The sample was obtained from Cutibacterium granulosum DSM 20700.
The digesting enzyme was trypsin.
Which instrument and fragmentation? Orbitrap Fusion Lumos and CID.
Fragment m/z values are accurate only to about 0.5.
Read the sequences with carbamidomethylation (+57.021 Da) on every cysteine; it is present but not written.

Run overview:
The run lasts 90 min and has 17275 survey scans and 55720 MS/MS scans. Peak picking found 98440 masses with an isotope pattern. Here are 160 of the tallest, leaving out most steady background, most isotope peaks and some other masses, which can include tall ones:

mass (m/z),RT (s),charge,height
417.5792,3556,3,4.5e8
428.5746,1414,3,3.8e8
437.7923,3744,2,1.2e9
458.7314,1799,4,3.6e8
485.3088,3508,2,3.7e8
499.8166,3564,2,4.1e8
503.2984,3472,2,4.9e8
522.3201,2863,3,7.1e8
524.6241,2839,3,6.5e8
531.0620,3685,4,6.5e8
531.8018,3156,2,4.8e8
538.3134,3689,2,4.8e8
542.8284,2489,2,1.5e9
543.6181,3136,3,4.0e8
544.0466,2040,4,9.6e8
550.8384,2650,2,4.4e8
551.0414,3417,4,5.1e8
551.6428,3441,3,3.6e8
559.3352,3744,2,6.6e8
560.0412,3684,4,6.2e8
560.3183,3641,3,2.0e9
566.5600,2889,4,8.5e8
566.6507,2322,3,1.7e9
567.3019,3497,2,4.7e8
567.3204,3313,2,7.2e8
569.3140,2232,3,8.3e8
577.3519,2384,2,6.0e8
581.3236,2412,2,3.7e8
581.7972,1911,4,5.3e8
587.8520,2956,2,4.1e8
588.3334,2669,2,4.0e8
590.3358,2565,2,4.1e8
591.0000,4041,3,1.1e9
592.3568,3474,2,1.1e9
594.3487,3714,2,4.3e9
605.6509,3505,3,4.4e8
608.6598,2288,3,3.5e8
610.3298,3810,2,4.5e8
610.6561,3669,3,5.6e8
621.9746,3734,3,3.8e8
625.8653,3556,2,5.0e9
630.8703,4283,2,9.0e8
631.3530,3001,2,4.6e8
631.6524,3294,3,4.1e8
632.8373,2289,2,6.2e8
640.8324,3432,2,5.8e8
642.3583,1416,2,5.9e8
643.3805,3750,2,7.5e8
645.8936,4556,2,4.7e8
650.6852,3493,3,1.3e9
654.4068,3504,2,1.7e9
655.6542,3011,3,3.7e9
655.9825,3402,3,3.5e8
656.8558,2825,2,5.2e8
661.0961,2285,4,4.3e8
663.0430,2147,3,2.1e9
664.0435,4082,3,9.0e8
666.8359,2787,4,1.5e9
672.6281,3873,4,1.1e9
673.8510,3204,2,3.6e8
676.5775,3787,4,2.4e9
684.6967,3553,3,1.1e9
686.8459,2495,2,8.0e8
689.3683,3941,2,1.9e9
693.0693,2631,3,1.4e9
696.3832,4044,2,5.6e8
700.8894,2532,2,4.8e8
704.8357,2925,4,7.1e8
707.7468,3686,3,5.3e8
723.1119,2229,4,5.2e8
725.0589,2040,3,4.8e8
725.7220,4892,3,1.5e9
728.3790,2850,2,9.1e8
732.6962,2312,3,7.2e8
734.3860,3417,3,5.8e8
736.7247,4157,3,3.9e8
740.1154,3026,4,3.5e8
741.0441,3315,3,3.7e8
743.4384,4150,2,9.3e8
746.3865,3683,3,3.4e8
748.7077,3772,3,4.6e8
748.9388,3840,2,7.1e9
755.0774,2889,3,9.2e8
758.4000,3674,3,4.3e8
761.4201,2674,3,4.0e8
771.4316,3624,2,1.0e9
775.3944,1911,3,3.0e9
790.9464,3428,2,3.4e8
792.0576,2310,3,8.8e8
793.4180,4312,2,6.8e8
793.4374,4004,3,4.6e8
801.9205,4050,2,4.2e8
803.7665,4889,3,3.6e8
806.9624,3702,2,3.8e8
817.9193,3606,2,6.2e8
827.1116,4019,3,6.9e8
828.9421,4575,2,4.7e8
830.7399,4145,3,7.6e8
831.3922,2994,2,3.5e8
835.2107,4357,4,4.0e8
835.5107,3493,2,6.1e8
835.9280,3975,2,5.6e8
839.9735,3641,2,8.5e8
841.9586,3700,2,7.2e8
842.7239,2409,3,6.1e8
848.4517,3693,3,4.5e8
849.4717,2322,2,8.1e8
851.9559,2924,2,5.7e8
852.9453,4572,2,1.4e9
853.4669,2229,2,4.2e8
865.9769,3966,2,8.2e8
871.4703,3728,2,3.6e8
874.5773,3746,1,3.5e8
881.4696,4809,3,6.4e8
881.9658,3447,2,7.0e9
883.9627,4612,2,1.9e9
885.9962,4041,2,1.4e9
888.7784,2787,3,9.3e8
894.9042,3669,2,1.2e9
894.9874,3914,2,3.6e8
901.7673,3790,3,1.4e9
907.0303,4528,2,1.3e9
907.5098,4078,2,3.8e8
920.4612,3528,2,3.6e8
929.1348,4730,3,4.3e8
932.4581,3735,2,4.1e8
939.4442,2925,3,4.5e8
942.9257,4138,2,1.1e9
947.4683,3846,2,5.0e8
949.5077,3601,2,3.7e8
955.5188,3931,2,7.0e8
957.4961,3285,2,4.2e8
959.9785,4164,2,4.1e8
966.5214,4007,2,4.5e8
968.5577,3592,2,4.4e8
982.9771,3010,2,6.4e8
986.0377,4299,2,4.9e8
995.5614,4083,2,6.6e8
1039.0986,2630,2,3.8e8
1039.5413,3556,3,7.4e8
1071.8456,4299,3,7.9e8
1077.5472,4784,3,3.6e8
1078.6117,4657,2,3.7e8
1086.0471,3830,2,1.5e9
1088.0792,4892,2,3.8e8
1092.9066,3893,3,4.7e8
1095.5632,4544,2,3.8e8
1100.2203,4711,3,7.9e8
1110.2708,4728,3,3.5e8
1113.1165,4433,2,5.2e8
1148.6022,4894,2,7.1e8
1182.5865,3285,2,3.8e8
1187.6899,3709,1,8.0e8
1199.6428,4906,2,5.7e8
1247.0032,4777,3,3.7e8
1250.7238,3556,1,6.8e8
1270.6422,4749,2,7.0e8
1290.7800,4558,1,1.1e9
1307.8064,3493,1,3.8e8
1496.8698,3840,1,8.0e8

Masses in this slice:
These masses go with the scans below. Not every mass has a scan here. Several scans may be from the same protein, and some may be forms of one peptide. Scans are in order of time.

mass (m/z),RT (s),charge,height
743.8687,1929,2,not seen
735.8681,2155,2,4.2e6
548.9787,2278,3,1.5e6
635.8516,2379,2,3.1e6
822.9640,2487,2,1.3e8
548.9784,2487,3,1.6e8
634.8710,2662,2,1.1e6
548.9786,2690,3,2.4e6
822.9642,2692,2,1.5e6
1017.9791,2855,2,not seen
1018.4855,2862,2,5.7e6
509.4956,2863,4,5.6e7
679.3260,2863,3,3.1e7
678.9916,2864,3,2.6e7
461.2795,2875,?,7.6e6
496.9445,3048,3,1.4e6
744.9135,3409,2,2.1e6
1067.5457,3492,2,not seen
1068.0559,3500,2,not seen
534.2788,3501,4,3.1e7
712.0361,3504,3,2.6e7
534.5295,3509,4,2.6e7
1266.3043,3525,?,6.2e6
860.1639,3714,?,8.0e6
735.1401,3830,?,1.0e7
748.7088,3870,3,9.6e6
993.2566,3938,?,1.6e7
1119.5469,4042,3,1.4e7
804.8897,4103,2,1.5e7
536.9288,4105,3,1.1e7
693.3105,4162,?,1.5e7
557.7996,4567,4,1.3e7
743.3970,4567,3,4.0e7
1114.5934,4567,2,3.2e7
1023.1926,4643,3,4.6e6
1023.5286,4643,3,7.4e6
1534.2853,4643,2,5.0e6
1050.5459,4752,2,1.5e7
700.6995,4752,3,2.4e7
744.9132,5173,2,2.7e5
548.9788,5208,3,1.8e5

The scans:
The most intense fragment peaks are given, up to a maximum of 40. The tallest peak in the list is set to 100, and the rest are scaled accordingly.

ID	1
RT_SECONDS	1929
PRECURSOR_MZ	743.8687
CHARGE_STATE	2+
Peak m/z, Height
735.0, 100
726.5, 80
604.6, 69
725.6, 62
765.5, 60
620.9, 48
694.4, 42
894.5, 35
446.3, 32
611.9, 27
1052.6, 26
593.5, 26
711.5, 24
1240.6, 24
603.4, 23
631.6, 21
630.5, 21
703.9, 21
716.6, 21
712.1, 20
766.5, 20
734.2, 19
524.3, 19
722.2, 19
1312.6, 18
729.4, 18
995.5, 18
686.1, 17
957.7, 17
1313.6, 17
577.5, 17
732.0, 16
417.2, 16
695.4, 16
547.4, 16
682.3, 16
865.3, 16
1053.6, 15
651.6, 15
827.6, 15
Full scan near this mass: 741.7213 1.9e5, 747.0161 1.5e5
What it could be:
- FVSTGTEATM[Oxidation]TAVR: high
From: Glutamate-1-semialdehyde 2,1-aminomutase (hemL, A0A9X5R4G7)
Matched peaks: y4 = 446.3, y6 = 694.4, y7 = 765.5, y8 = 894.5, y9 = 995.5, y10 = 1052.6, y11++ = 577.5, y12 = 1240.6, y12++ = 620.9, b7 = 722.2, b13 = 1312.6, b4-H2O = 417.2, y5 or b6 = 593.5, prec-H2O++ = 735.0, y6 isotope = 695.4, y7 isotope = 766.5, y10 isotope = 1053.6, b13 isotope = 1313.6

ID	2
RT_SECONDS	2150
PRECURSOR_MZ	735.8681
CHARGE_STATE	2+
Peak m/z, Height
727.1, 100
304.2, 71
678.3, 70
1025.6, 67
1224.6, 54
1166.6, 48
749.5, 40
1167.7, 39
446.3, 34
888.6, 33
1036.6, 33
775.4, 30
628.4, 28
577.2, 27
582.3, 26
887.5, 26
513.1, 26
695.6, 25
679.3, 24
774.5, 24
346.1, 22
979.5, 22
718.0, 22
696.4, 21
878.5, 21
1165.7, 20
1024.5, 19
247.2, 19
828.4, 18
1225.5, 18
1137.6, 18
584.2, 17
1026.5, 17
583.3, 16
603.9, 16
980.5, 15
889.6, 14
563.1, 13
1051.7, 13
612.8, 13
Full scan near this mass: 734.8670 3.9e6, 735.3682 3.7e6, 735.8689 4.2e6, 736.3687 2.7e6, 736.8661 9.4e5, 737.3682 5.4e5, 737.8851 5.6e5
Relative to scan 1, this peptide measures about 16.00 Da lighter. Shared peaks include scan 1's y4. Shifted by that mass: scan 1's y6 to 678.3, y7 to 749.5, y8 to 878.5, y9 to 979.5, y10 to 1036.6.
What it could be:
- FVSTGTEATMTAVR: high
From: Glutamate-1-semialdehyde 2,1-aminomutase (hemL, A0A9X5R4G7)
Matched peaks: y4 = 446.3, y5 = 577.2, y6 = 678.3, y7 = 749.5, y8 = 878.5, y9 = 979.5, y10 = 1036.6, y11 = 1137.6, y12 = 1224.6, y12++ = 612.8, b2 = 247.2, b10 = 1025.6, y12-H2O++ = 603.9, b8-H2O = 775.4, prec-H2O++ = 727.1, y6 isotope = 679.3, y9 isotope = 980.5, b10 isotope = 1026.5, y12 isotope = 1225.5

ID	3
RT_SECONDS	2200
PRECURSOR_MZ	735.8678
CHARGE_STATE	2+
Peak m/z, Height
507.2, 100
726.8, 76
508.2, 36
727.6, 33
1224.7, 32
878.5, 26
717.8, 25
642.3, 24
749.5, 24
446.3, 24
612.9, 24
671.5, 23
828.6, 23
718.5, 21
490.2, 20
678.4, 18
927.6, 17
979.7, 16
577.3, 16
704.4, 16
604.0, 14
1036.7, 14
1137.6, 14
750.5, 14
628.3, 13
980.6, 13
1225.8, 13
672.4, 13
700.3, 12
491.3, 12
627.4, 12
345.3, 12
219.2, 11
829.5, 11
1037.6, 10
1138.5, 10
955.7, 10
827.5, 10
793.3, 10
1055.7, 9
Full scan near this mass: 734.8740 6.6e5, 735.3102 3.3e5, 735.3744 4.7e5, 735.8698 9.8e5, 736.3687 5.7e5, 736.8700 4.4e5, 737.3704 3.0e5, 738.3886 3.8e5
The same precursor as scan 2. Shared peaks include scan 2's y6, y7, y8, y9, y10, y11, y12 and y12++.
What it could be:
- FVSTGTEATMTAVR: high
From: Glutamate-1-semialdehyde 2,1-aminomutase (hemL, A0A9X5R4G7)
Matched peaks: y3 = 345.3, y4 = 446.3, y5 = 577.3, y6 = 678.4, y7 = 749.5, y8 = 878.5, y9 = 979.7, y9++ = 490.2, y10 = 1036.7, y11 = 1137.6, y12 = 1224.7, y12++ = 612.9, b8 = 793.3, b7-H2O = 704.4, a2 = 219.2, prec-H2O++ = 726.8, y7 isotope = 750.5, y9 isotope = 980.6, y10 isotope = 1037.6, y11 isotope = 1138.5, y12 isotope = 1225.8

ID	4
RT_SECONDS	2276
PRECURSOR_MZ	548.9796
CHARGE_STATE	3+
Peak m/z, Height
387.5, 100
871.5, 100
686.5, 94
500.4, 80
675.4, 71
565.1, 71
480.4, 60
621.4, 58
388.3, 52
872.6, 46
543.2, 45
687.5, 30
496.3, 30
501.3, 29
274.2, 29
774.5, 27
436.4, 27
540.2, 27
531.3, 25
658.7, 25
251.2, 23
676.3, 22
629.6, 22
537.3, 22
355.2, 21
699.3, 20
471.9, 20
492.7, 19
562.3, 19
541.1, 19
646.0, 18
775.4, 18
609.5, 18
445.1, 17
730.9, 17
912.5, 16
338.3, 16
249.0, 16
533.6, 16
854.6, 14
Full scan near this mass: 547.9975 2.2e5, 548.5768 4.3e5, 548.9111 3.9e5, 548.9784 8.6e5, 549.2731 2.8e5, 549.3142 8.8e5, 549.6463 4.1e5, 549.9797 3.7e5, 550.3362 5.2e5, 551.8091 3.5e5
What it could be:
- RYGGQIVNAGEIIVR: high
From: Large ribosomal subunit protein bL27 (rpmA, U1GCA8)
Matched peaks: y2 = 274.2, y4 = 500.4, y6 = 686.5, y8 = 871.5, b5 = 562.3, b6 = 675.4, b6++ = 338.3, b7 = 774.5, b8++ = 445.1, b9++ = 480.4, y10-H2O++ = 533.6, y3 or b7++ = 387.5, prec-H2O+++ = 543.2, y4 isotope = 501.3, b6 isotope = 676.3, y6 isotope = 687.5, b7 isotope = 775.4, y8 isotope = 872.6

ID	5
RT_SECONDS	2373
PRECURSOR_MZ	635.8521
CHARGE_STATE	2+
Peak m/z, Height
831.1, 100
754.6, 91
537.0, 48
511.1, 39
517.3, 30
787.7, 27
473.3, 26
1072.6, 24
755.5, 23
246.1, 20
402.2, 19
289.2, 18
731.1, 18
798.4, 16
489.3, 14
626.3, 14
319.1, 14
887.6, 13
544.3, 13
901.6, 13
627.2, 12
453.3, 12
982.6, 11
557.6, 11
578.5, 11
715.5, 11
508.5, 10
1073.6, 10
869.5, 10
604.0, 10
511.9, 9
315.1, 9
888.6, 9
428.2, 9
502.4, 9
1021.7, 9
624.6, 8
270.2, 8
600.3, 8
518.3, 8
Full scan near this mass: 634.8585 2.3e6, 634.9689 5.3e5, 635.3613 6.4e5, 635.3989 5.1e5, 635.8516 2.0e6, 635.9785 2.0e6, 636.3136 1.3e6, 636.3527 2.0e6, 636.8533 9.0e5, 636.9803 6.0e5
What it could be:
- VVGGGM[Oxidation]PLAALGGR: high
From: Glutamate-1-semialdehyde 2,1-aminomutase (hemL, A0A9X5R4G7)
Matched peaks: y3 = 289.2, y4 = 402.2, y5 = 473.3, y6 = 544.3, y8 = 754.6, y9 = 901.6, y11++ = 508.5, y12 = 1072.6, y12++ = 537.0, b6 = 517.3, b9 = 798.4, b10 = 869.5, b11 = 982.6, b12-H2O = 1021.7, a6 = 489.3, b6 isotope = 518.3, y8 isotope = 755.5, y12 isotope = 1073.6

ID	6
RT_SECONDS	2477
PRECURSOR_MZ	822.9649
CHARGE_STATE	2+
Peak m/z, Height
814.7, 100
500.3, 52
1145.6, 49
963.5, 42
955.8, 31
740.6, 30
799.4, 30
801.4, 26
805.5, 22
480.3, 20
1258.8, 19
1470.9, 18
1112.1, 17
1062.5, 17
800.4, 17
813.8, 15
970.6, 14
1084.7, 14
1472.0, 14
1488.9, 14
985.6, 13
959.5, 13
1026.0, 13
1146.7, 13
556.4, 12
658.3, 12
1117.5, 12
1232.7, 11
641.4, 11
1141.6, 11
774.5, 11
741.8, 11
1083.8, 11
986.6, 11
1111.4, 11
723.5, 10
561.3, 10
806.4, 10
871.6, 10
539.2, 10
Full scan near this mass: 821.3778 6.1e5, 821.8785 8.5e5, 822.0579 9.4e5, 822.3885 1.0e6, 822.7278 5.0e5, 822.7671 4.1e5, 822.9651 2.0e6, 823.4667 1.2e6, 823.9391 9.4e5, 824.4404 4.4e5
The same neutral mass as scan 4, at another charge, but 3 min later. Shared peaks include that scan's b7, b9++, y4 and y8.
What it could be:
- RYGGQIVNAGEIIVR: high
From: Large ribosomal subunit protein bL27 (rpmA, U1GCA8)
Matched peaks: y4 = 500.3, y8 = 871.6, y9 = 970.6, y10 = 1083.8, y14 = 1488.9, b7 = 774.5, b9 = 959.5, b9++ = 480.3, b11 = 1145.6, b12 = 1258.8, b14 = 1470.9, b6-NH3 = 658.3, b11 isotope = 1146.7, b14 isotope = 1472.0

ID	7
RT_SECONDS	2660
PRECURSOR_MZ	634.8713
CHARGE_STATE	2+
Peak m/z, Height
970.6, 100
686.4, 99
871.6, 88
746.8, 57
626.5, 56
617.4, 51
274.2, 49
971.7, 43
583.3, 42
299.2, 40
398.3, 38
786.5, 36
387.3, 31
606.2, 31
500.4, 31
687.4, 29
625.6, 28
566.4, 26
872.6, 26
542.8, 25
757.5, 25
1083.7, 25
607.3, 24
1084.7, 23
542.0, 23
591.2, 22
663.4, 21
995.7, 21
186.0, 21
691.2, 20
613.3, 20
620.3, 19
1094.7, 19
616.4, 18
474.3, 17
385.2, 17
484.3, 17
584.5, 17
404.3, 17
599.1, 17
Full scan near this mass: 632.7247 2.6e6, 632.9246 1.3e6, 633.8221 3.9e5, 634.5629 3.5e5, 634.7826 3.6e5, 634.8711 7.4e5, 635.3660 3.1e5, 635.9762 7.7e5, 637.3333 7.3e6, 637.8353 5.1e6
Compared with scan 6, the neutral mass is about 376.19 Da lighter. Recurring here: that scan's y4, y8, y9 and y10. Moved by the same mass: that scan's b7 to 398.3 (b4 here), b9 to 583.3 (b6 here), b14 to 1094.7 (b11 here).
What it could be:
- GQIVNAGEIIVR: high
From: Large ribosomal subunit protein bL27 (rpmA, U1GCA8)
Matched peaks: y2 = 274.2, y3 = 387.3, y4 = 500.4, y6 = 686.4, y7 = 757.5, y8 = 871.6, y9 = 970.6, y10 = 1083.7, y10++ = 542.8, b2 = 186.0, b3 = 299.2, b4 = 398.3, b6 = 583.3, b10 = 995.7, b11 = 1094.7, b6-NH3 = 566.4, a5 = 484.3, b6 isotope = 584.5, y6 isotope = 687.4, y8 isotope = 872.6, y9 isotope = 971.7

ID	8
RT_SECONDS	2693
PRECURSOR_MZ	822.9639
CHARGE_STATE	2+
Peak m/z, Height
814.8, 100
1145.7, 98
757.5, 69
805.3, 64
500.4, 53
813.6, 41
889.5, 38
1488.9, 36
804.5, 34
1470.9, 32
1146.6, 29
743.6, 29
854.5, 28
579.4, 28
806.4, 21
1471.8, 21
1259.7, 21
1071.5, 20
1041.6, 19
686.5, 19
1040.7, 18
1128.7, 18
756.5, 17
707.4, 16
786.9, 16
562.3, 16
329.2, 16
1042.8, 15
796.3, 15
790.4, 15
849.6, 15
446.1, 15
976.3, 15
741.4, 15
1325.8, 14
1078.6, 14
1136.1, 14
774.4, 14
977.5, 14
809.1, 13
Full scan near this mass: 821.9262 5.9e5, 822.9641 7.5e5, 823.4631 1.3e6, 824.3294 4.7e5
The same precursor as scan 6, but 4 min later. The peaks in common include scan 6's b7, b11, b14, y4 and y14.
What it could be:
- RYGGQIVNAGEIIVR: high
From: Large ribosomal subunit protein bL27 (rpmA, U1GCA8)
Matched peaks: y4 = 500.4, y6 = 686.5, y7 = 757.5, y13 = 1325.8, y14 = 1488.9, b5 = 562.3, b7 = 774.4, b11 = 1145.7, b14 = 1470.9, y8-NH3 = 854.5, b7-H2O = 756.5, b11-NH3 = 1128.7, prec-H2O++ = 813.6, b11 isotope = 1146.6

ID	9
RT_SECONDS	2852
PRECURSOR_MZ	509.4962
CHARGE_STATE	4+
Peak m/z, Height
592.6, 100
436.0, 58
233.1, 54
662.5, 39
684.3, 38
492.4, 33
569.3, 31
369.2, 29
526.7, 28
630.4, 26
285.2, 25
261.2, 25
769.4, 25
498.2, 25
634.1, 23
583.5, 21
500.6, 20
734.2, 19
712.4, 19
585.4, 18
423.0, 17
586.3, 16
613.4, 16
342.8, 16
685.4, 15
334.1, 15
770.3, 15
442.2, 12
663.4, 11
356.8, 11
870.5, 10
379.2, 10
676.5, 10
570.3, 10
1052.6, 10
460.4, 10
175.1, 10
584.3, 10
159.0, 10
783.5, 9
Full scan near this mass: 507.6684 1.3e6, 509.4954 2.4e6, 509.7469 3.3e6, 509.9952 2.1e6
What it could be:
- FIDHAQGPWIWDAEGHR: high
From: Glutamate-1-semialdehyde 2,1-aminomutase (hemL, A0A9X5R4G7)
Matched peaks: y1 = 175.1, y3 = 369.2, y4 = 498.2, y5 = 569.3, y5++ = 285.2, y6 = 684.3, y6++ = 342.8, y7 = 870.5, y8++ = 492.4, y9++ = 585.4, y10++ = 634.1, y10+++ = 423.0, y11++ = 662.5, y11+++ = 442.2, y15+++ = 592.6, b2 = 261.2, b6 = 712.4, b6++ = 356.8, b9 = 1052.6, b9++ = 526.7, b10++ = 583.5, b11++ = 676.5, b12++ = 734.2, a2 = 233.1, y7++ or y11-H2O+++ = 436.0, b7 or b13++ = 769.4, W immonium = 159.0, y5 isotope = 570.3, y6 isotope = 685.4

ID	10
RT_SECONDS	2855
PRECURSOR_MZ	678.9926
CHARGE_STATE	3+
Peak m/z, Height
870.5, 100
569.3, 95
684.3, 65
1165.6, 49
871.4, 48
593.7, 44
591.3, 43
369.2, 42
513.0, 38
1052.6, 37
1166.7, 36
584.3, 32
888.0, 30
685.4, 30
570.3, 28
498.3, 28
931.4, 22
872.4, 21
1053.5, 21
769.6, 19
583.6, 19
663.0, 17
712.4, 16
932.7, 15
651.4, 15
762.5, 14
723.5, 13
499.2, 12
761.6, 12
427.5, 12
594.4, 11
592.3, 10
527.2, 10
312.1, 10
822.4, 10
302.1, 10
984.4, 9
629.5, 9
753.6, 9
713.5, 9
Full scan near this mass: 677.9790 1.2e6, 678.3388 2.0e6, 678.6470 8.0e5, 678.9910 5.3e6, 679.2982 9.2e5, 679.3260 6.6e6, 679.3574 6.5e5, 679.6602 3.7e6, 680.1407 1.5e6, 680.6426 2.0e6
Same neutral mass as scan 9, in a different charge state and at about the same time. Shared peaks include scan 9's b9, b9++, b10++, y3, y4, y5, y6 and y7.
What it could be:
- FIDHAQGPWIWDAEGHR: high
From: Glutamate-1-semialdehyde 2,1-aminomutase (hemL, A0A9X5R4G7)
Matched peaks: y2 = 312.1, y3 = 369.2, y4 = 498.3, y5 = 569.3, y6 = 684.3, y7 = 870.5, y15++ = 888.0, b5 = 584.3, b6 = 712.4, b9 = 1052.6, b9++ = 527.2, b10 = 1165.6, b10++ = 583.6, b13++ = 769.6, y4 isotope = 499.2, y5 isotope = 570.3, y6 isotope = 685.4, b6 isotope = 713.5, y7 isotope = 871.4, b9 isotope = 1053.5, b10 isotope = 1166.7

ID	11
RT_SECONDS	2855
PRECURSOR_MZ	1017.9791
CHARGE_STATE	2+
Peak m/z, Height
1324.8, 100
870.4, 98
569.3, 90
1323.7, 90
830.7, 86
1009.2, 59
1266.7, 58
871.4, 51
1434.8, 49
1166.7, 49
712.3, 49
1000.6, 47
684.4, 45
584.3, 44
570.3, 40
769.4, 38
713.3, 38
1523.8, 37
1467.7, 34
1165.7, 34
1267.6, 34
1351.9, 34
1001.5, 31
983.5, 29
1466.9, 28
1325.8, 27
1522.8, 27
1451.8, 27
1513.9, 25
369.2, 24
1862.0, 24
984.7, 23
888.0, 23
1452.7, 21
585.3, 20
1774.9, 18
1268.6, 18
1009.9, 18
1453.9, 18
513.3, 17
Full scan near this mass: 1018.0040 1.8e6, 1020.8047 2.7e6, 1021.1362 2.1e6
The same neutral mass as scan 9, at another charge and at about the same time. Recurring here: scan 9's b6, y3, y5, y6 and y7.
What it could be:
- FIDHAQGPWIWDAEGHR: fairly high
From: Glutamate-1-semialdehyde 2,1-aminomutase (hemL, A0A9X5R4G7)
Matched peaks: y3 = 369.2, y5 = 569.3, y6 = 684.4, y7 = 870.4, y8 = 983.5, y10 = 1266.7, y11 = 1323.7, y12 = 1451.8, y13 = 1522.8, y14++ = 830.7, y15 = 1774.9, y15++ = 888.0, b4 = 513.3, b5 = 584.3, b6 = 712.3, b7 = 769.4, b10 = 1165.7, b11 = 1351.9, b12 = 1466.9, prec-H2O++ = 1009.2, prec-NH3++ = 1009.9, y5 isotope = 570.3, b5 isotope = 585.3, y7 isotope = 871.4, y10 isotope = 1267.6, y12 isotope = 1452.7

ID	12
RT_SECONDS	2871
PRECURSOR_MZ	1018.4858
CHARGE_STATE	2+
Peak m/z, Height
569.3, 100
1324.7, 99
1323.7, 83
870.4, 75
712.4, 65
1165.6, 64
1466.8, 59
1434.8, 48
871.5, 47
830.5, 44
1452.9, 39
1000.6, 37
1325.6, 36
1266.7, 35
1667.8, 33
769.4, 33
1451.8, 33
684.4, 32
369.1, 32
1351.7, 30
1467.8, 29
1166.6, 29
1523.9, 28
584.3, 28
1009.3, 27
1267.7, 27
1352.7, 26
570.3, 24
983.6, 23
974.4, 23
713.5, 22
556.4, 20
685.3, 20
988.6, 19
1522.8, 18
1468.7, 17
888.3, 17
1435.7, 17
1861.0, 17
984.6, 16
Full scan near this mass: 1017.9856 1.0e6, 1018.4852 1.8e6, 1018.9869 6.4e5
What it could be:
- FIDHAQGPWIWDAEGHR as its M+1 isotope: high
From: Glutamate-1-semialdehyde 2,1-aminomutase (hemL, A0A9X5R4G7)
Matched peaks: y3 = 369.1, y5 = 569.3, y6 = 684.4, y7 = 870.4, y8 = 983.6, y10 = 1266.7, y11 = 1323.7, y12 = 1451.8, y13 = 1522.8, y14++ = 830.5, y15++ = 888.3, b5 = 584.3, b6 = 712.4, b7 = 769.4, b10 = 1165.6, b11 = 1351.7, b12 = 1466.8, b16 = 1861.0, a5 = 556.4, prec-H2O++ = 1009.3, y5 isotope = 570.3, b6 isotope = 713.5, y7 isotope = 871.5, y8 isotope = 984.6, b10 isotope = 1166.6, y10 isotope = 1267.7, b11 isotope = 1352.7, b12 isotope = 1467.8

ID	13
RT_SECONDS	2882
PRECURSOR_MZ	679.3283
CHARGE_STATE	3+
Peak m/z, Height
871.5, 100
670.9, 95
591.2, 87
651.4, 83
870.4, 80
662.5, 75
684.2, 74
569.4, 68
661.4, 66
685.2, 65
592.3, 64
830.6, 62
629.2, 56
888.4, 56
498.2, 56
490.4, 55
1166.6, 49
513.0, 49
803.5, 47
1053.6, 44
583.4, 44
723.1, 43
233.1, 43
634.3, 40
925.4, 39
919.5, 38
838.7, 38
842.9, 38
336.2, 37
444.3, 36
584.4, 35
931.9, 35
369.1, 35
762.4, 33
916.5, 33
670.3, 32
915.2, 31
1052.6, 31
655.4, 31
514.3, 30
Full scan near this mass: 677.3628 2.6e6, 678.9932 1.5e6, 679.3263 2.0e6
What it could be:
- FIDHAQGPWIWDAEGHR as its M+1 isotope: fairly high
From: Glutamate-1-semialdehyde 2,1-aminomutase (hemL, A0A9X5R4G7)
Matched peaks: y3 = 369.1, y4 = 498.2, y5 = 569.4, y6 = 684.2, y7 = 870.4, y10++ = 634.3, y11++ = 662.5, y14++ = 830.6, y15++ = 888.4, b9 = 1052.6, b10++ = 583.4, a2 = 233.1

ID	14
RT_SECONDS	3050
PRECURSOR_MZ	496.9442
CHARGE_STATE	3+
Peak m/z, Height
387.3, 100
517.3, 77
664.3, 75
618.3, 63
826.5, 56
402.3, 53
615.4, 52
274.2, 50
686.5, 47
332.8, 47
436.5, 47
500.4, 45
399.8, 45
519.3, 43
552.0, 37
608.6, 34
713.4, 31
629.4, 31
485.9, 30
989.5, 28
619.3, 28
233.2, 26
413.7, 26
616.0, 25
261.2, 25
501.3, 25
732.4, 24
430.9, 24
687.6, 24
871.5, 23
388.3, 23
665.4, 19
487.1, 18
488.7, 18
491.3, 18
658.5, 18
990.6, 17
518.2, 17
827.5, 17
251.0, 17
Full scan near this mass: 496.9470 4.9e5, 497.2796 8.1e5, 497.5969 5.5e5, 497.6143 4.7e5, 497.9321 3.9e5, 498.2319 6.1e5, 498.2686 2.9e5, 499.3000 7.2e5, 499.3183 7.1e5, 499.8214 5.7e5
Relative to scan 8, the neutral mass is about 156.10 Da lighter. Shared peaks include that scan's y4 and y6. Moved by the same mass: that scan's b7 to 618.3 (b6 here), b11 to 989.5 (b10 here).
What it could be:
- YGGQIVNAGEIIVR: high
From: Large ribosomal subunit protein bL27 (rpmA, U1GCA8)
Matched peaks: y2 = 274.2, y3 = 387.3, y4 = 500.4, y4++ = 251.0, y5 = 629.4, y6 = 686.5, y8 = 871.5, y8++ = 436.5, y9++ = 485.9, b5 = 519.3, b6 = 618.3, b7 = 732.4, b8++ = 402.3, b9++ = 430.9, b10 = 989.5, b11++ = 552.0, b12++ = 608.6, y3 isotope = 388.3, b6 isotope = 619.3, y6 isotope = 687.6, b10 isotope = 990.6

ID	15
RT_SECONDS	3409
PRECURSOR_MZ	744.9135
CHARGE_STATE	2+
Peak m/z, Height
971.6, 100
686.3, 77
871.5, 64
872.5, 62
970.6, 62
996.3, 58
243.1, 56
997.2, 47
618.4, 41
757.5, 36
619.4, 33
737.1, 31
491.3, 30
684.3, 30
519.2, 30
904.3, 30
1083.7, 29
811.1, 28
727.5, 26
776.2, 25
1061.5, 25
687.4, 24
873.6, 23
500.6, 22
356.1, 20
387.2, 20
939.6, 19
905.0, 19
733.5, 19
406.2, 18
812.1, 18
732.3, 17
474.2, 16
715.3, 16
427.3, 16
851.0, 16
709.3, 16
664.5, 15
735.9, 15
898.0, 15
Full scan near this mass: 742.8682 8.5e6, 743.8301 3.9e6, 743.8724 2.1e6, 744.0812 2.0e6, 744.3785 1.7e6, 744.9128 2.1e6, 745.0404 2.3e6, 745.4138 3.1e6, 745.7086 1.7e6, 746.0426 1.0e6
Same neutral mass as scan 14, in a different charge state, but 6 min later. The peaks in common include that scan's b5, b6, b7, y3, y6 and y8.
What it could be:
- YGGQIVNAGEIIVR: high
From: Large ribosomal subunit protein bL27 (rpmA, U1GCA8)
Matched peaks: y3 = 387.2, y6 = 686.3, y7 = 757.5, y8 = 871.5, y9 = 970.6, y10 = 1083.7, b4 = 406.2, b5 = 519.2, b6 = 618.4, b7 = 732.3, y8-H2O++ = 427.3, a5 = 491.3, prec-H2O++ = 735.9, y6 isotope = 687.4

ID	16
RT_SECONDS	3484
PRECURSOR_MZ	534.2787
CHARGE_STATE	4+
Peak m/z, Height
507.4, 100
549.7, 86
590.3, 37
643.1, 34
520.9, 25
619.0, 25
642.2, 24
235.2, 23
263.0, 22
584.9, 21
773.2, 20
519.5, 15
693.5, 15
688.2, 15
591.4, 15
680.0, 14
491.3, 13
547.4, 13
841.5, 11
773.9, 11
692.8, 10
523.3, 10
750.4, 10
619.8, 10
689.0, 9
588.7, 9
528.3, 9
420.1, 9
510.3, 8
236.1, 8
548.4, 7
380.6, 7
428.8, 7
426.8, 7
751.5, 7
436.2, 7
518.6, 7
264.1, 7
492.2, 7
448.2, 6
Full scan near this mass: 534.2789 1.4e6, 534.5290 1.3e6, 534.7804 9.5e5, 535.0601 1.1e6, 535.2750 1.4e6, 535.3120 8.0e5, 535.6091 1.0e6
What it could be:
- YVDLVCTWGPALLGHAHPK: high
From: Glutamate-1-semialdehyde 2,1-aminomutase (hemL, A0A9X5R4G7)
Matched peaks: y10++ = 520.9, y11++ = 549.7, y12++ = 642.2, y12+++ = 428.8, y13++ = 692.8, b2 = 263.0, b4 = 491.3, b5 = 590.3, b6 = 750.4, b14++ = 773.9, a2 = 235.2, b5 isotope = 591.4

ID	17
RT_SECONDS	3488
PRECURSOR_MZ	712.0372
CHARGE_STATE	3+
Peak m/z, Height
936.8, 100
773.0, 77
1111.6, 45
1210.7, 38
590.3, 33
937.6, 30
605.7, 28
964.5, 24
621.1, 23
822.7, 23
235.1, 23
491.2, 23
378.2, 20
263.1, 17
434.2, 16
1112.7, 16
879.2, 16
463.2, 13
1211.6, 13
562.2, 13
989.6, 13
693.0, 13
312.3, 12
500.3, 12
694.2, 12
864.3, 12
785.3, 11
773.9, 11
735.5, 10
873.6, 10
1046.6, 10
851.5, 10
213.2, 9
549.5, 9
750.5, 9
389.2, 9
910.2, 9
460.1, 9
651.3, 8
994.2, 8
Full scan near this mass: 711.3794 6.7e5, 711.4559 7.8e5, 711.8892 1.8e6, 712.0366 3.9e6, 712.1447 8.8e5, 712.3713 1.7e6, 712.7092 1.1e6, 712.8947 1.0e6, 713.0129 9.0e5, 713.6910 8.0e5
The same neutral mass as scan 16, at another charge and at about the same time. The peaks in common include that scan's b2, b4, b5, b6, y11++ and y13++.
What it could be:
- YVDLVCTWGPALLGHAHPK: fairly high
From: Glutamate-1-semialdehyde 2,1-aminomutase (hemL, A0A9X5R4G7)
Matched peaks: y11++ = 549.5, y13++ = 693.0, y14++ = 773.0, y15++ = 822.7, y16++ = 879.2, y17++ = 936.8, b2 = 263.1, b3 = 378.2, b4 = 491.2, b5 = 590.3, b6 = 750.5, b7 = 851.5, y4-H2O = 434.2, a2 = 235.1

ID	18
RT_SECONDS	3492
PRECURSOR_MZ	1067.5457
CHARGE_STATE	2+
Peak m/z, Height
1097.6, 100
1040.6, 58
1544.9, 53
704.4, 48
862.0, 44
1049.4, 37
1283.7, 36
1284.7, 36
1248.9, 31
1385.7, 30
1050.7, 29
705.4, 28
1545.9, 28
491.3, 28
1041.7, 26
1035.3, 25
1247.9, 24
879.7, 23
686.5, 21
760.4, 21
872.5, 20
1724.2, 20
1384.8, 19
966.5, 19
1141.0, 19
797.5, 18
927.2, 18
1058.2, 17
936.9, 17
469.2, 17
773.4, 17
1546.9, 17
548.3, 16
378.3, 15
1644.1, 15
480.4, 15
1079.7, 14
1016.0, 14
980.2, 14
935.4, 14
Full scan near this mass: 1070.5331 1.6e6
What it could be:
- YVDLVCTWGPALLGHAHPK: high
From: Glutamate-1-semialdehyde 2,1-aminomutase (hemL, A0A9X5R4G7)
Matched peaks: y8 = 872.5, y10 = 1040.6, y11 = 1097.6, y12 = 1283.7, y13 = 1384.8, y14 = 1544.9, b3 = 378.3, b4 = 491.3, y11-H2O = 1079.7, y10 isotope = 1041.7, y12 isotope = 1284.7

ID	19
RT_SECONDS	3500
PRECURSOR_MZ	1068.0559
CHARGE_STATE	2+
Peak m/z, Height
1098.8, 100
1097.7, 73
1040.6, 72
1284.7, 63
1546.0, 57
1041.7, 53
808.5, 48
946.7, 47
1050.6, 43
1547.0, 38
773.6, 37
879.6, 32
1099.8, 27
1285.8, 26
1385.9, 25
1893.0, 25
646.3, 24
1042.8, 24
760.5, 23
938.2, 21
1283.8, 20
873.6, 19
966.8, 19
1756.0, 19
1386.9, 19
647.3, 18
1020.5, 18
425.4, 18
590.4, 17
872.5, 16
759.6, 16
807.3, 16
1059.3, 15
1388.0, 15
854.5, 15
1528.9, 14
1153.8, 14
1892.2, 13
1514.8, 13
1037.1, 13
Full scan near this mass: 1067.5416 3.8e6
What it could be:
- YVDLVCTWGPALLGHAHPK as its M+1 isotope: fairly high
From: Glutamate-1-semialdehyde 2,1-aminomutase (hemL, A0A9X5R4G7)
Matched peaks: y6 = 646.3, y7 = 759.6, y8 = 872.5, y10 = 1040.6, y11 = 1097.7, y12 = 1283.8, b5 = 590.4, b14 = 1546.0, y8-H2O = 854.5, b8-NH3 = 1020.5, y10 isotope = 1041.7, b14 isotope = 1547.0

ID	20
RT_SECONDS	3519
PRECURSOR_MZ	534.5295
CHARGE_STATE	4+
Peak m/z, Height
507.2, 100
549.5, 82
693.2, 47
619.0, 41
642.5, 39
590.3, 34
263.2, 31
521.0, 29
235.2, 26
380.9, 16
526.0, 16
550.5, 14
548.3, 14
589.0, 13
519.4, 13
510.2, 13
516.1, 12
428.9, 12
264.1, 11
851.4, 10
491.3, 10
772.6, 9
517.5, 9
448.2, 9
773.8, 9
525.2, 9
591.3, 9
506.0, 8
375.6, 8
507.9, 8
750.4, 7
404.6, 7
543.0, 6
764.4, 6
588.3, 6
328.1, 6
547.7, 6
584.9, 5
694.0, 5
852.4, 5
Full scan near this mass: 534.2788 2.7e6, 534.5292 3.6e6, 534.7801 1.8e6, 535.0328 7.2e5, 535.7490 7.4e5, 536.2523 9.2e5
What it could be:
- YVDLVCTWGPALLGHAHPK as its M+1 isotope: high
From: Glutamate-1-semialdehyde 2,1-aminomutase (hemL, A0A9X5R4G7)
Matched peaks: y10++ = 521.0, y11++ = 549.5, y12++ = 642.5, y12+++ = 428.9, y13++ = 693.2, b2 = 263.2, b4 = 491.3, b5 = 590.3, b6 = 750.4, b7 = 851.4, b8++ = 519.4, b9++ = 547.7, a2 = 235.2, b5 isotope = 591.3, b7 isotope = 852.4

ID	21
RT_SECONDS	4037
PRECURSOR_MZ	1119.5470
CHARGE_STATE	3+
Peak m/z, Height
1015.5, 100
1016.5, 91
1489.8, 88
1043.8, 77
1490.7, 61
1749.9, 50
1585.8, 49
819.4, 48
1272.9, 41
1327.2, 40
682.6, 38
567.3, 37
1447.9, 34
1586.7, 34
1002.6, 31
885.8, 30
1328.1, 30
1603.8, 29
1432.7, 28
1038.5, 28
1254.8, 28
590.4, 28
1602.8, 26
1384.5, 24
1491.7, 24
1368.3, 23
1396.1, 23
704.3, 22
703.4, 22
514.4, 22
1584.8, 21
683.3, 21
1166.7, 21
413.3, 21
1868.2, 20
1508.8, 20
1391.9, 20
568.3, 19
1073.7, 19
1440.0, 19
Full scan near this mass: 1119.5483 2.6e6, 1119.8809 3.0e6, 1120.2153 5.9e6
What it could be:
- AGVPHQINNAASLFSVFLGCEQPVHDYEGAK as its M+1 isotope: fairly high
From: Glutamate-1-semialdehyde 2,1-aminomutase (hemL, A0A9X5R4G7)
Matched peaks: y5 = 567.3, y6 = 682.6, y7 = 819.4, y9 = 1015.5, y11 = 1272.9, y12 = 1432.7, y13 = 1489.8, y14 = 1602.8, y15 = 1749.9, y24++ = 1327.2, y26++ = 1447.9, y28+++ = 1043.8, b6 = 590.4, b7 = 703.4, b10 = 1002.6, b11 = 1073.7, y11-H2O = 1254.8, y14-H2O = 1584.8, y14-NH3 = 1585.8, y13 isotope = 1490.7, y14-NH3 isotope = 1586.7, y14 isotope = 1603.8

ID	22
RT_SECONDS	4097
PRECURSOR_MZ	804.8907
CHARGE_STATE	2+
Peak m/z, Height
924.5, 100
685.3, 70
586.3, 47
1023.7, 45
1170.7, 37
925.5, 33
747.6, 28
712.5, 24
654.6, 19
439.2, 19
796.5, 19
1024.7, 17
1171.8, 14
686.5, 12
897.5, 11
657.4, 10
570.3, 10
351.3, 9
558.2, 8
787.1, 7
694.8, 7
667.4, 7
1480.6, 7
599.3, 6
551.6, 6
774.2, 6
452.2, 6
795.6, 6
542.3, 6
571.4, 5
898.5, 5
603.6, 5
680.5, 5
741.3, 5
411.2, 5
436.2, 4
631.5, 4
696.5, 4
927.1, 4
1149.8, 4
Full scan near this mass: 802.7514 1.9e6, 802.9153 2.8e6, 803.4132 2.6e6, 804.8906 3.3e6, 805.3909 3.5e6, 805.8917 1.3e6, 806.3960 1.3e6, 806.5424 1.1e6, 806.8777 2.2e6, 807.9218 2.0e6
What it could be:
- DGEHFVPDLFTFGK: high
From: Glutamate-1-semialdehyde 2,1-aminomutase (hemL, A0A9X5R4G7)
Matched peaks: y3 = 351.3, y4 = 452.2, y5 = 599.3, y6 = 712.5, y8 = 924.5, y9 = 1023.7, y10 = 1170.7, y11++ = 654.6, y13++ = 747.6, b4 = 439.2, b5 = 586.3, b6 = 685.3, b8 = 897.5, b6-H2O = 667.4, b10-H2O++ = 570.3, a4 = 411.2, a5 = 558.2, a6 = 657.4, b6 isotope = 686.5, b8 isotope = 898.5, y8 isotope = 925.5, y9 isotope = 1024.7, y10 isotope = 1171.8

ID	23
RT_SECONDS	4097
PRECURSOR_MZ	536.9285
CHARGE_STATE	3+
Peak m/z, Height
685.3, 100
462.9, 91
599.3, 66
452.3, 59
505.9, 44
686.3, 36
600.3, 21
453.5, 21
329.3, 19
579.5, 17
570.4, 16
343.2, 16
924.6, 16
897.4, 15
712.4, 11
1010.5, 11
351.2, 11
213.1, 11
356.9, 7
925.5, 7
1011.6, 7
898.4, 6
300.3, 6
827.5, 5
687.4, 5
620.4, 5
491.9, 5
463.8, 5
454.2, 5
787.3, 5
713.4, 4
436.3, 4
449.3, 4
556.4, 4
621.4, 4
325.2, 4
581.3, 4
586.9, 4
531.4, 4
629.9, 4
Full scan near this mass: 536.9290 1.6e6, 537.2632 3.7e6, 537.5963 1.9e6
The same neutral mass as scan 22, in a different charge state and at about the same time. Shared peaks include that scan's b6, b8, y3, y4, y5, y6 and y8.
What it could be:
- DGEHFVPDLFTFGK: fairly high
From: Glutamate-1-semialdehyde 2,1-aminomutase (hemL, A0A9X5R4G7)
Matched peaks: y3 = 351.2, y4 = 452.3, y5 = 599.3, y5++ = 300.3, y6 = 712.4, y6++ = 356.9, y7 = 827.5, y8 = 924.6, y8++ = 462.9, b6 = 685.3, b6++ = 343.2, b8 = 897.4, b8++ = 449.3, b9 = 1010.5, b9++ = 505.9, b10++ = 579.5, b11++ = 629.9, y5-H2O = 581.3, b10-H2O++ = 570.4, y5 isotope = 600.3, b6 isotope = 686.3, y6 isotope = 713.4, b8 isotope = 898.4, y8 isotope = 925.5, b9 isotope = 1011.6

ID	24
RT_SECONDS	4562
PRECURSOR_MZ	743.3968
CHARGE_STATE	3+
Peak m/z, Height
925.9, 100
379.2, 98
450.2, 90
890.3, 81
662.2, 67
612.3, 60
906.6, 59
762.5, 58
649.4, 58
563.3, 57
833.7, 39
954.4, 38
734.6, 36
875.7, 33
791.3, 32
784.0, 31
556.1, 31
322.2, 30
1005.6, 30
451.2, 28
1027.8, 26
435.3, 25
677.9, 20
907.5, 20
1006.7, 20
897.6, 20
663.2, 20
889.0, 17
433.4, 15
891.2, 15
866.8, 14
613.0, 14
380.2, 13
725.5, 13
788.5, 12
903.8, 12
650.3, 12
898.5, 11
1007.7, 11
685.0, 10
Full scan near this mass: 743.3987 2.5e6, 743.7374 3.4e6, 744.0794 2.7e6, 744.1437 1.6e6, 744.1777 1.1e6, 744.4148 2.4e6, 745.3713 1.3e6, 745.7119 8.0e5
What it could be:
- KLTAEHDAIMIVDEVLAGFR: high
From: Glutamate-1-semialdehyde 2,1-aminomutase (hemL, A0A9X5R4G7)
Matched peaks: y2 = 322.2, y3 = 379.2, y4 = 450.2, y5 = 563.3, y7 = 791.3, y8 = 906.6, y9 = 1005.6, b11++ = 612.3, b14++ = 784.0, b15++ = 833.7, b16++ = 890.3, b17++ = 925.9, b18++ = 954.4, b19++ = 1027.8, b10++ or b15+++ = 556.1, y6 or b12++ = 662.2, y3 isotope = 380.2, y4 isotope = 451.2, y8 isotope = 907.5, y9 isotope = 1006.7

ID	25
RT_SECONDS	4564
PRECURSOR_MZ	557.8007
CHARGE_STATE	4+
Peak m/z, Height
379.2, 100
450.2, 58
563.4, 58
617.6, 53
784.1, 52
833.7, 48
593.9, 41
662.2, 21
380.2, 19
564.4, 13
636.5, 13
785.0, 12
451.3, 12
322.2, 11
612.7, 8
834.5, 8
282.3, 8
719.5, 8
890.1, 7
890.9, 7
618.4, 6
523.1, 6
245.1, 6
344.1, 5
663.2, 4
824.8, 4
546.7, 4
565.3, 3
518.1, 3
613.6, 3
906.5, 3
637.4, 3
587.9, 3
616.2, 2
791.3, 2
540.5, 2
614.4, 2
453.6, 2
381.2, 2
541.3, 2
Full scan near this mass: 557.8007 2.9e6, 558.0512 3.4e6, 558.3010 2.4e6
The same neutral mass as scan 24, at another charge and at about the same time. Shared peaks include that scan's b14++, b15++, b16++, y2, y3, y4, y5 and y8.
What it could be:
- KLTAEHDAIMIVDEVLAGFR: fairly high
From: Glutamate-1-semialdehyde 2,1-aminomutase (hemL, A0A9X5R4G7)
Matched peaks: y2 = 322.2, y3 = 379.2, y4 = 450.2, y5 = 563.4, y5++ = 282.3, y8 = 906.5, b11++ = 612.7, b13++ = 719.5, b14++ = 784.1, b15++ = 833.7, b16++ = 890.1, b16+++ = 593.9, b17+++ = 617.6, b18+++ = 636.5, b12++ or y6 = 662.2, y3 isotope = 380.2, y4 isotope = 451.3, y5 isotope = 564.4

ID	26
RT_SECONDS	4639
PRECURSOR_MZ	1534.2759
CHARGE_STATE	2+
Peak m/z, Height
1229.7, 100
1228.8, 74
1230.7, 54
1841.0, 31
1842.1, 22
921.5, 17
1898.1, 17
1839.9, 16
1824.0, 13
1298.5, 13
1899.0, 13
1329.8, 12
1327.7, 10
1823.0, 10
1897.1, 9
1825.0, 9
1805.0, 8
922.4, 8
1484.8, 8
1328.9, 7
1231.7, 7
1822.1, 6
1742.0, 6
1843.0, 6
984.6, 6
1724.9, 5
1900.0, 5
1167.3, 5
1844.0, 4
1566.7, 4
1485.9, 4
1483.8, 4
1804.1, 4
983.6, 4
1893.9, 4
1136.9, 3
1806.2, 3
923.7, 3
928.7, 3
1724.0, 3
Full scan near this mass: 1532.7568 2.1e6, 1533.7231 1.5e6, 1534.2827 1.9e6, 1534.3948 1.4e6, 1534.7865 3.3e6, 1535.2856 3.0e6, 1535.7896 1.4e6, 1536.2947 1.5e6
What it could be:
- GDEIAGVIVESTPANMGVVPPLPGFCTAIR: low
From: Glutamate-1-semialdehyde 2,1-aminomutase (hemL, A0A9X5R4G7), if the peptide is right
Matched peaks: y8 = 921.5, y11 = 1228.8, y12 = 1327.7, y14 = 1483.8, y18 = 1897.1, b10 = 983.6, b19 = 1839.9, b16-H2O = 1566.7, b18-NH3 = 1724.0, b19-H2O = 1822.1, b19-NH3 = 1823.0, y8 isotope = 922.4, y12 isotope = 1328.9, b19-NH3 isotope = 1824.0

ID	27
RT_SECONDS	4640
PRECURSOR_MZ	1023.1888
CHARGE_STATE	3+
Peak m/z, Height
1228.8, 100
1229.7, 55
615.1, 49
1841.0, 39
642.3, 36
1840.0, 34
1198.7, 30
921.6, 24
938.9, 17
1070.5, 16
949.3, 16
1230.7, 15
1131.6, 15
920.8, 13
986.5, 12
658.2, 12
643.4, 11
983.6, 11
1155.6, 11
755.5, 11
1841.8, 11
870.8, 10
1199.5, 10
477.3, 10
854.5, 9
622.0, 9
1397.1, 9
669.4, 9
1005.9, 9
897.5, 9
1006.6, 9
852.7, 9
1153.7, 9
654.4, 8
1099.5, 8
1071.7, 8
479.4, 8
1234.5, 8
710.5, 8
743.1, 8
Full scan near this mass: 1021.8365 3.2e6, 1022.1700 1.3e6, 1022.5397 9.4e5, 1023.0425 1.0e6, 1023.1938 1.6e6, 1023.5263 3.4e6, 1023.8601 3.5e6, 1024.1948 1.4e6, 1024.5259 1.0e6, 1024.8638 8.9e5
What it could be:
- GDEIAGVIVESTPANMGVVPPLPGFCTAIR: fairly high
From: Glutamate-1-semialdehyde 2,1-aminomutase (hemL, A0A9X5R4G7)
Matched peaks: y8 = 921.6, y10 = 1131.6, y11 = 1228.8, y11++ = 615.1, y18++ = 949.3, b7 = 642.3, b8 = 755.5, b9 = 854.5, b10 = 983.6, b11 = 1070.5, b18++ = 870.8, b19 = 1840.0, b19++ = 920.8, b12-H2O = 1153.7, b7 isotope = 643.4, b11 isotope = 1071.7, y11 isotope = 1229.7, b19 isotope = 1841.0

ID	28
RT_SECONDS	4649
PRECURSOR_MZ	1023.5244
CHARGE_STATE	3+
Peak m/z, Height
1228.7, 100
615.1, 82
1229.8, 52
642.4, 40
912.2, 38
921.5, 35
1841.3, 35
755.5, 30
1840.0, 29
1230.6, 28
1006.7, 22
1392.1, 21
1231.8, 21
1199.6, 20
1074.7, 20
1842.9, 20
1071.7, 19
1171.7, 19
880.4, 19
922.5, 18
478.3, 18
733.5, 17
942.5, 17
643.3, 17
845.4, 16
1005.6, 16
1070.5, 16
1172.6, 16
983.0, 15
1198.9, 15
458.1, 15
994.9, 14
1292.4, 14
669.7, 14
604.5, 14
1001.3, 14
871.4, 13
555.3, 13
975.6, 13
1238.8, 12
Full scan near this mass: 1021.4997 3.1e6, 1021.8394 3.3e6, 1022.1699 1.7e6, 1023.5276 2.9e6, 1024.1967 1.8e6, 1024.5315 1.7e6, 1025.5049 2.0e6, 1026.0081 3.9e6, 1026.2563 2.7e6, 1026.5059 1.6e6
Against scan 27, this peptide measures about 1.01 Da heavier. The peaks in common include scan 27's b7, b8, y8, y11 and y11++.
What it could be:
- GDEIAGVIVESTPAN[Deamidated]MGVVPPLPGFCTAIR: low
From: Glutamate-1-semialdehyde 2,1-aminomutase (hemL, A0A9X5R4G7), if the peptide is right
Matched peaks: y8 = 921.5, y11 = 1228.7, y11++ = 615.1, y25++ = 1292.4, b7 = 642.4, b8 = 755.5, b12 = 1171.7, b18++ = 871.4, b22++ = 1074.7, b19-H2O++ = 912.2, b7 isotope = 643.3, y8 isotope = 922.5, b12 isotope = 1172.6, y11 isotope = 1229.8

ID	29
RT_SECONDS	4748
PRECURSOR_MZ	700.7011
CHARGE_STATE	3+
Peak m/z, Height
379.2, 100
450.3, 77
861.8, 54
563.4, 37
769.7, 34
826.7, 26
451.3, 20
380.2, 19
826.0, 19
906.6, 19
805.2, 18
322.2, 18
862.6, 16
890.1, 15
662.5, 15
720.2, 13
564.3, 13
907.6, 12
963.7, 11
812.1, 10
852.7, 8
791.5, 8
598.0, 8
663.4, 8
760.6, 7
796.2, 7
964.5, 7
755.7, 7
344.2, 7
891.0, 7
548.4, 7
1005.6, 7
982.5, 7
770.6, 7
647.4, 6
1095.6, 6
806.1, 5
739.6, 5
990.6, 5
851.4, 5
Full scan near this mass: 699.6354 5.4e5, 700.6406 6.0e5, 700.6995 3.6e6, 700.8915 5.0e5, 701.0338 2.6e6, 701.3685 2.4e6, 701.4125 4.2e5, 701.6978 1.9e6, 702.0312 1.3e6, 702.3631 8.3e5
Compared with scan 24, this peptide measures about 128.09 Da lighter. Recurring here: scan 24's y2, y3, y4, y5, y7, y8 and y9. Moved by the same mass, divided by the ion's charge: scan 24's b11++ to 548.4 (b10++ here), b14++ to 720.2 (b13++ here), b15++ to 769.7 (b14++ here), b16++ to 826.0 (b15++ here), b17++ to 861.8 (b16++ here).
What it could be:
- LTAEHDAIMIVDEVLAGFR: high
From: Glutamate-1-semialdehyde 2,1-aminomutase (hemL, A0A9X5R4G7)
Matched peaks: y2 = 322.2, y3 = 379.2, y4 = 450.3, y5 = 563.4, y6 = 662.5, y7 = 791.5, y8 = 906.6, y9 = 1005.6, b8 = 851.4, b9 = 982.5, b10 = 1095.6, b10++ = 548.4, b11++ = 598.0, b13++ = 720.2, b14++ = 769.7, b15++ = 826.0, b16++ = 861.8, b17++ = 890.1, b18++ = 963.7, y3 isotope = 380.2, y4 isotope = 451.3, y5 isotope = 564.3, y6 isotope = 663.4, y8 isotope = 907.6

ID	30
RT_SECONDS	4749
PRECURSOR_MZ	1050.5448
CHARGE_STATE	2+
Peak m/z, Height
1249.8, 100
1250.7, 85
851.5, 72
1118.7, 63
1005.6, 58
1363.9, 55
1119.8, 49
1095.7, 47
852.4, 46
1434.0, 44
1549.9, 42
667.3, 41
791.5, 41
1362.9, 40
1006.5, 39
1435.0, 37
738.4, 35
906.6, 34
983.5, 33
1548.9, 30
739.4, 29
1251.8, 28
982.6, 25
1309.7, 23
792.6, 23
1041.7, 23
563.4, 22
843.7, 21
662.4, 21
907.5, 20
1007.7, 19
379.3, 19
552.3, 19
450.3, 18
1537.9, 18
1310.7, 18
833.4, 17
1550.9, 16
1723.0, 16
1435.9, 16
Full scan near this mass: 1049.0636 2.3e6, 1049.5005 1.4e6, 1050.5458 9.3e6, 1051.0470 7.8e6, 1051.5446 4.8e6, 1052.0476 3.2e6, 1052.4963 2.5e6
The same neutral mass as scan 29, in a different charge state and at about the same time. Shared peaks include that scan's b10, y3, y4, y5, y6, y7, y8 and y9.
What it could be:
- LTAEHDAIMIVDEVLAGFR: high
From: Glutamate-1-semialdehyde 2,1-aminomutase (hemL, A0A9X5R4G7)
Matched peaks: y3 = 379.3, y4 = 450.3, y5 = 563.4, y6 = 662.4, y7 = 791.5, y8 = 906.6, y9 = 1005.6, y10 = 1118.7, y11 = 1249.8, y12 = 1362.9, y13 = 1434.0, y14 = 1548.9, y15++ = 843.7, b5 = 552.3, b6 = 667.3, b7 = 738.4, b8 = 851.5, b9 = 982.6, b10 = 1095.7, b12 = 1309.7, b14 = 1537.9, b8-H2O = 833.4, prec-H2O++ = 1041.7, y7 isotope = 792.6, b8 isotope = 852.4, y8 isotope = 907.5, y9 isotope = 1006.5, y10 isotope = 1119.8, y11 isotope = 1250.7, b12 isotope = 1310.7, y13 isotope = 1435.0

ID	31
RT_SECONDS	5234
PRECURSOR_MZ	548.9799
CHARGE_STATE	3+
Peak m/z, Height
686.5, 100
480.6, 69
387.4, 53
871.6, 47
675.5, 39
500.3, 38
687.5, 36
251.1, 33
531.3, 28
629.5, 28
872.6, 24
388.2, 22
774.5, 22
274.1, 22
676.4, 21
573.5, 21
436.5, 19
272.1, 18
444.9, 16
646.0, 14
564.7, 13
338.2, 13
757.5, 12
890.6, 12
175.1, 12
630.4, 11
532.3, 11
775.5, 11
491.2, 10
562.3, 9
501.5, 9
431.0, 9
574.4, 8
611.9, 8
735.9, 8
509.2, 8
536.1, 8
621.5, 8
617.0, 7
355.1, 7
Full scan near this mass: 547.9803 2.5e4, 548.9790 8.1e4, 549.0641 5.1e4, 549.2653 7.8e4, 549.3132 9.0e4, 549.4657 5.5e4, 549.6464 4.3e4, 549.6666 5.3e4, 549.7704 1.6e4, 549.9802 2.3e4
Same precursor as scan 4, but 49 min later. Recurring here: scan 4's b6++, b7, b8++, b9++, y2, y4, y6 and y8.
What it could be:
- RYGGQIVNAGEIIVR: high
From: Large ribosomal subunit protein bL27 (rpmA, U1GCA8)
Matched peaks: y1 = 175.1, y2 = 274.1, y3 = 387.4, y4 = 500.3, y4++ = 251.1, y5 = 629.5, y6 = 686.5, y7 = 757.5, y8 = 871.6, y8++ = 436.5, b5 = 562.3, b6 = 675.5, b6++ = 338.2, b7 = 774.5, b8++ = 444.9, b9++ = 480.6, b10++ = 509.2, b11++ = 573.5, b14++ or y14-H2O++ = 735.9, y4 isotope = 501.5, y5 isotope = 630.4, b6 isotope = 676.4, y6 isotope = 687.5, b7 isotope = 775.5, y8 isotope = 872.6

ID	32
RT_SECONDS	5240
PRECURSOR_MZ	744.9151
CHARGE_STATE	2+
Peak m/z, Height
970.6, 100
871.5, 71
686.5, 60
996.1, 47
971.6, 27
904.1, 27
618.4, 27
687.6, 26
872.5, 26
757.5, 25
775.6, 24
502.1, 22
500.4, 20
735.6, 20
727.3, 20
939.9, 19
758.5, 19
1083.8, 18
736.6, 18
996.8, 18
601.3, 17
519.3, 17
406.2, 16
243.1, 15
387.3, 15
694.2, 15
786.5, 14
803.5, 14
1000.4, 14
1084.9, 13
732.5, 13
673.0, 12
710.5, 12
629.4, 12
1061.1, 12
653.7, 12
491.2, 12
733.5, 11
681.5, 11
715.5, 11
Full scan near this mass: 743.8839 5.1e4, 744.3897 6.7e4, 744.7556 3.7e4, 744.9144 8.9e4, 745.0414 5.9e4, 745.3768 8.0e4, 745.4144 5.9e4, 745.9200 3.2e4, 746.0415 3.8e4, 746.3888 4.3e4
The same precursor as scan 15, but 31 min later. The peaks in common include that scan's b5, b6, b7, y3, y6, y7, y8 and y9.
What it could be:
- YGGQIVNAGEIIVR: high
From: Large ribosomal subunit protein bL27 (rpmA, U1GCA8)
Matched peaks: y3 = 387.3, y4 = 500.4, y5 = 629.4, y6 = 686.5, y7 = 757.5, y8 = 871.5, y9 = 970.6, b4 = 406.2, b5 = 519.3, b6 = 618.4, b7 = 732.5, b8 = 803.5, b6-NH3 = 601.3, b7-NH3 = 715.5, b8-NH3 = 786.5, a5 = 491.2, y6 isotope = 687.6, y8 isotope = 872.5, y9 isotope = 971.6

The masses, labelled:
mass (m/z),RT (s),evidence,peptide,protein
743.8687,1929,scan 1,FVSTGTEATM[Oxidation]TAVR,hemL
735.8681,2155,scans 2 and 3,FVSTGTEATMTAVR,hemL
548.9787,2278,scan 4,RYGGQIVNAGEIIVR,rpmA
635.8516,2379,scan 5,VVGGGM[Oxidation]PLAALGGR,hemL
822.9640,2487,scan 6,RYGGQIVNAGEIIVR,rpmA
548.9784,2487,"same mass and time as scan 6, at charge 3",RYGGQIVNAGEIIVR,rpmA
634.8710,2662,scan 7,GQIVNAGEIIVR,rpmA
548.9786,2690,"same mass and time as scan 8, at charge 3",RYGGQIVNAGEIIVR,rpmA
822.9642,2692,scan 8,RYGGQIVNAGEIIVR,rpmA
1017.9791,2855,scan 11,FIDHAQGPWIWDAEGHR,hemL
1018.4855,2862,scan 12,FIDHAQGPWIWDAEGHR as its M+1 isotope,hemL
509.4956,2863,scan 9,FIDHAQGPWIWDAEGHR,hemL
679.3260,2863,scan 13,FIDHAQGPWIWDAEGHR as its M+1 isotope,hemL
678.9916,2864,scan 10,FIDHAQGPWIWDAEGHR,hemL
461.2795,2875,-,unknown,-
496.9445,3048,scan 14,YGGQIVNAGEIIVR,rpmA
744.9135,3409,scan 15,YGGQIVNAGEIIVR,rpmA
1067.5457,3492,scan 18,YVDLVCTWGPALLGHAHPK,hemL
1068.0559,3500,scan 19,YVDLVCTWGPALLGHAHPK as its M+1 isotope,hemL
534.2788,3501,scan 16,YVDLVCTWGPALLGHAHPK,hemL
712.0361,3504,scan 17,YVDLVCTWGPALLGHAHPK,hemL
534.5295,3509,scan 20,YVDLVCTWGPALLGHAHPK as its M+1 isotope,hemL
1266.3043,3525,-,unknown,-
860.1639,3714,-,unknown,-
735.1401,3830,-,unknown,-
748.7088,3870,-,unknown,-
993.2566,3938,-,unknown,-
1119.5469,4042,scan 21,AGVPHQINNAASLFSVFLGCEQPVHDYEGAK as its M+1 isotope,hemL
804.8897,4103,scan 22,DGEHFVPDLFTFGK,hemL
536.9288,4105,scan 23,DGEHFVPDLFTFGK,hemL
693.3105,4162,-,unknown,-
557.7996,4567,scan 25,KLTAEHDAIMIVDEVLAGFR,hemL
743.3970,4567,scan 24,KLTAEHDAIMIVDEVLAGFR,hemL
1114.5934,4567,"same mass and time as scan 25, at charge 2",KLTAEHDAIMIVDEVLAGFR,hemL
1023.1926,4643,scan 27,GDEIAGVIVESTPANMGVVPPLPGFCTAIR,hemL
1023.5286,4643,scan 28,GDEIAGVIVESTPAN[Deamidated]MGVVPPLPGFCTAIR (uncertain),"hemL, if the peptide is right"
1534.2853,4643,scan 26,GDEIAGVIVESTPANMGVVPPLPGFCTAIR (uncertain),"hemL, if the peptide is right"
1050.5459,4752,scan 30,LTAEHDAIMIVDEVLAGFR,hemL
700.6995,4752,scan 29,LTAEHDAIMIVDEVLAGFR,hemL
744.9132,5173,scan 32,YGGQIVNAGEIIVR,rpmA
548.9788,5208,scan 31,RYGGQIVNAGEIIVR,rpmA

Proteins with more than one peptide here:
- Scans 1, 2, 3, 5, 9, 10, 11, 12, 13, 16, 17, 18, 19, 20, 21, 22, 23, 24, 25, 27, 29 and 30: 9 peptides of Glutamate-1-semialdehyde 2,1-aminomutase (hemL, A0A9X5R4G7). These scans cover residues 35-70, 111-124, 195-244, 257-284 and 346-376 of its 436 residues. Scans 26 and 28 may belong here too.
- Scans 4, 6, 7, 8, 14, 15, 31 and 32: 3 peptides of Large ribosomal subunit protein bL27 (rpmA, U1GCA8). These scans cover residues 25-39 of its 85 residues.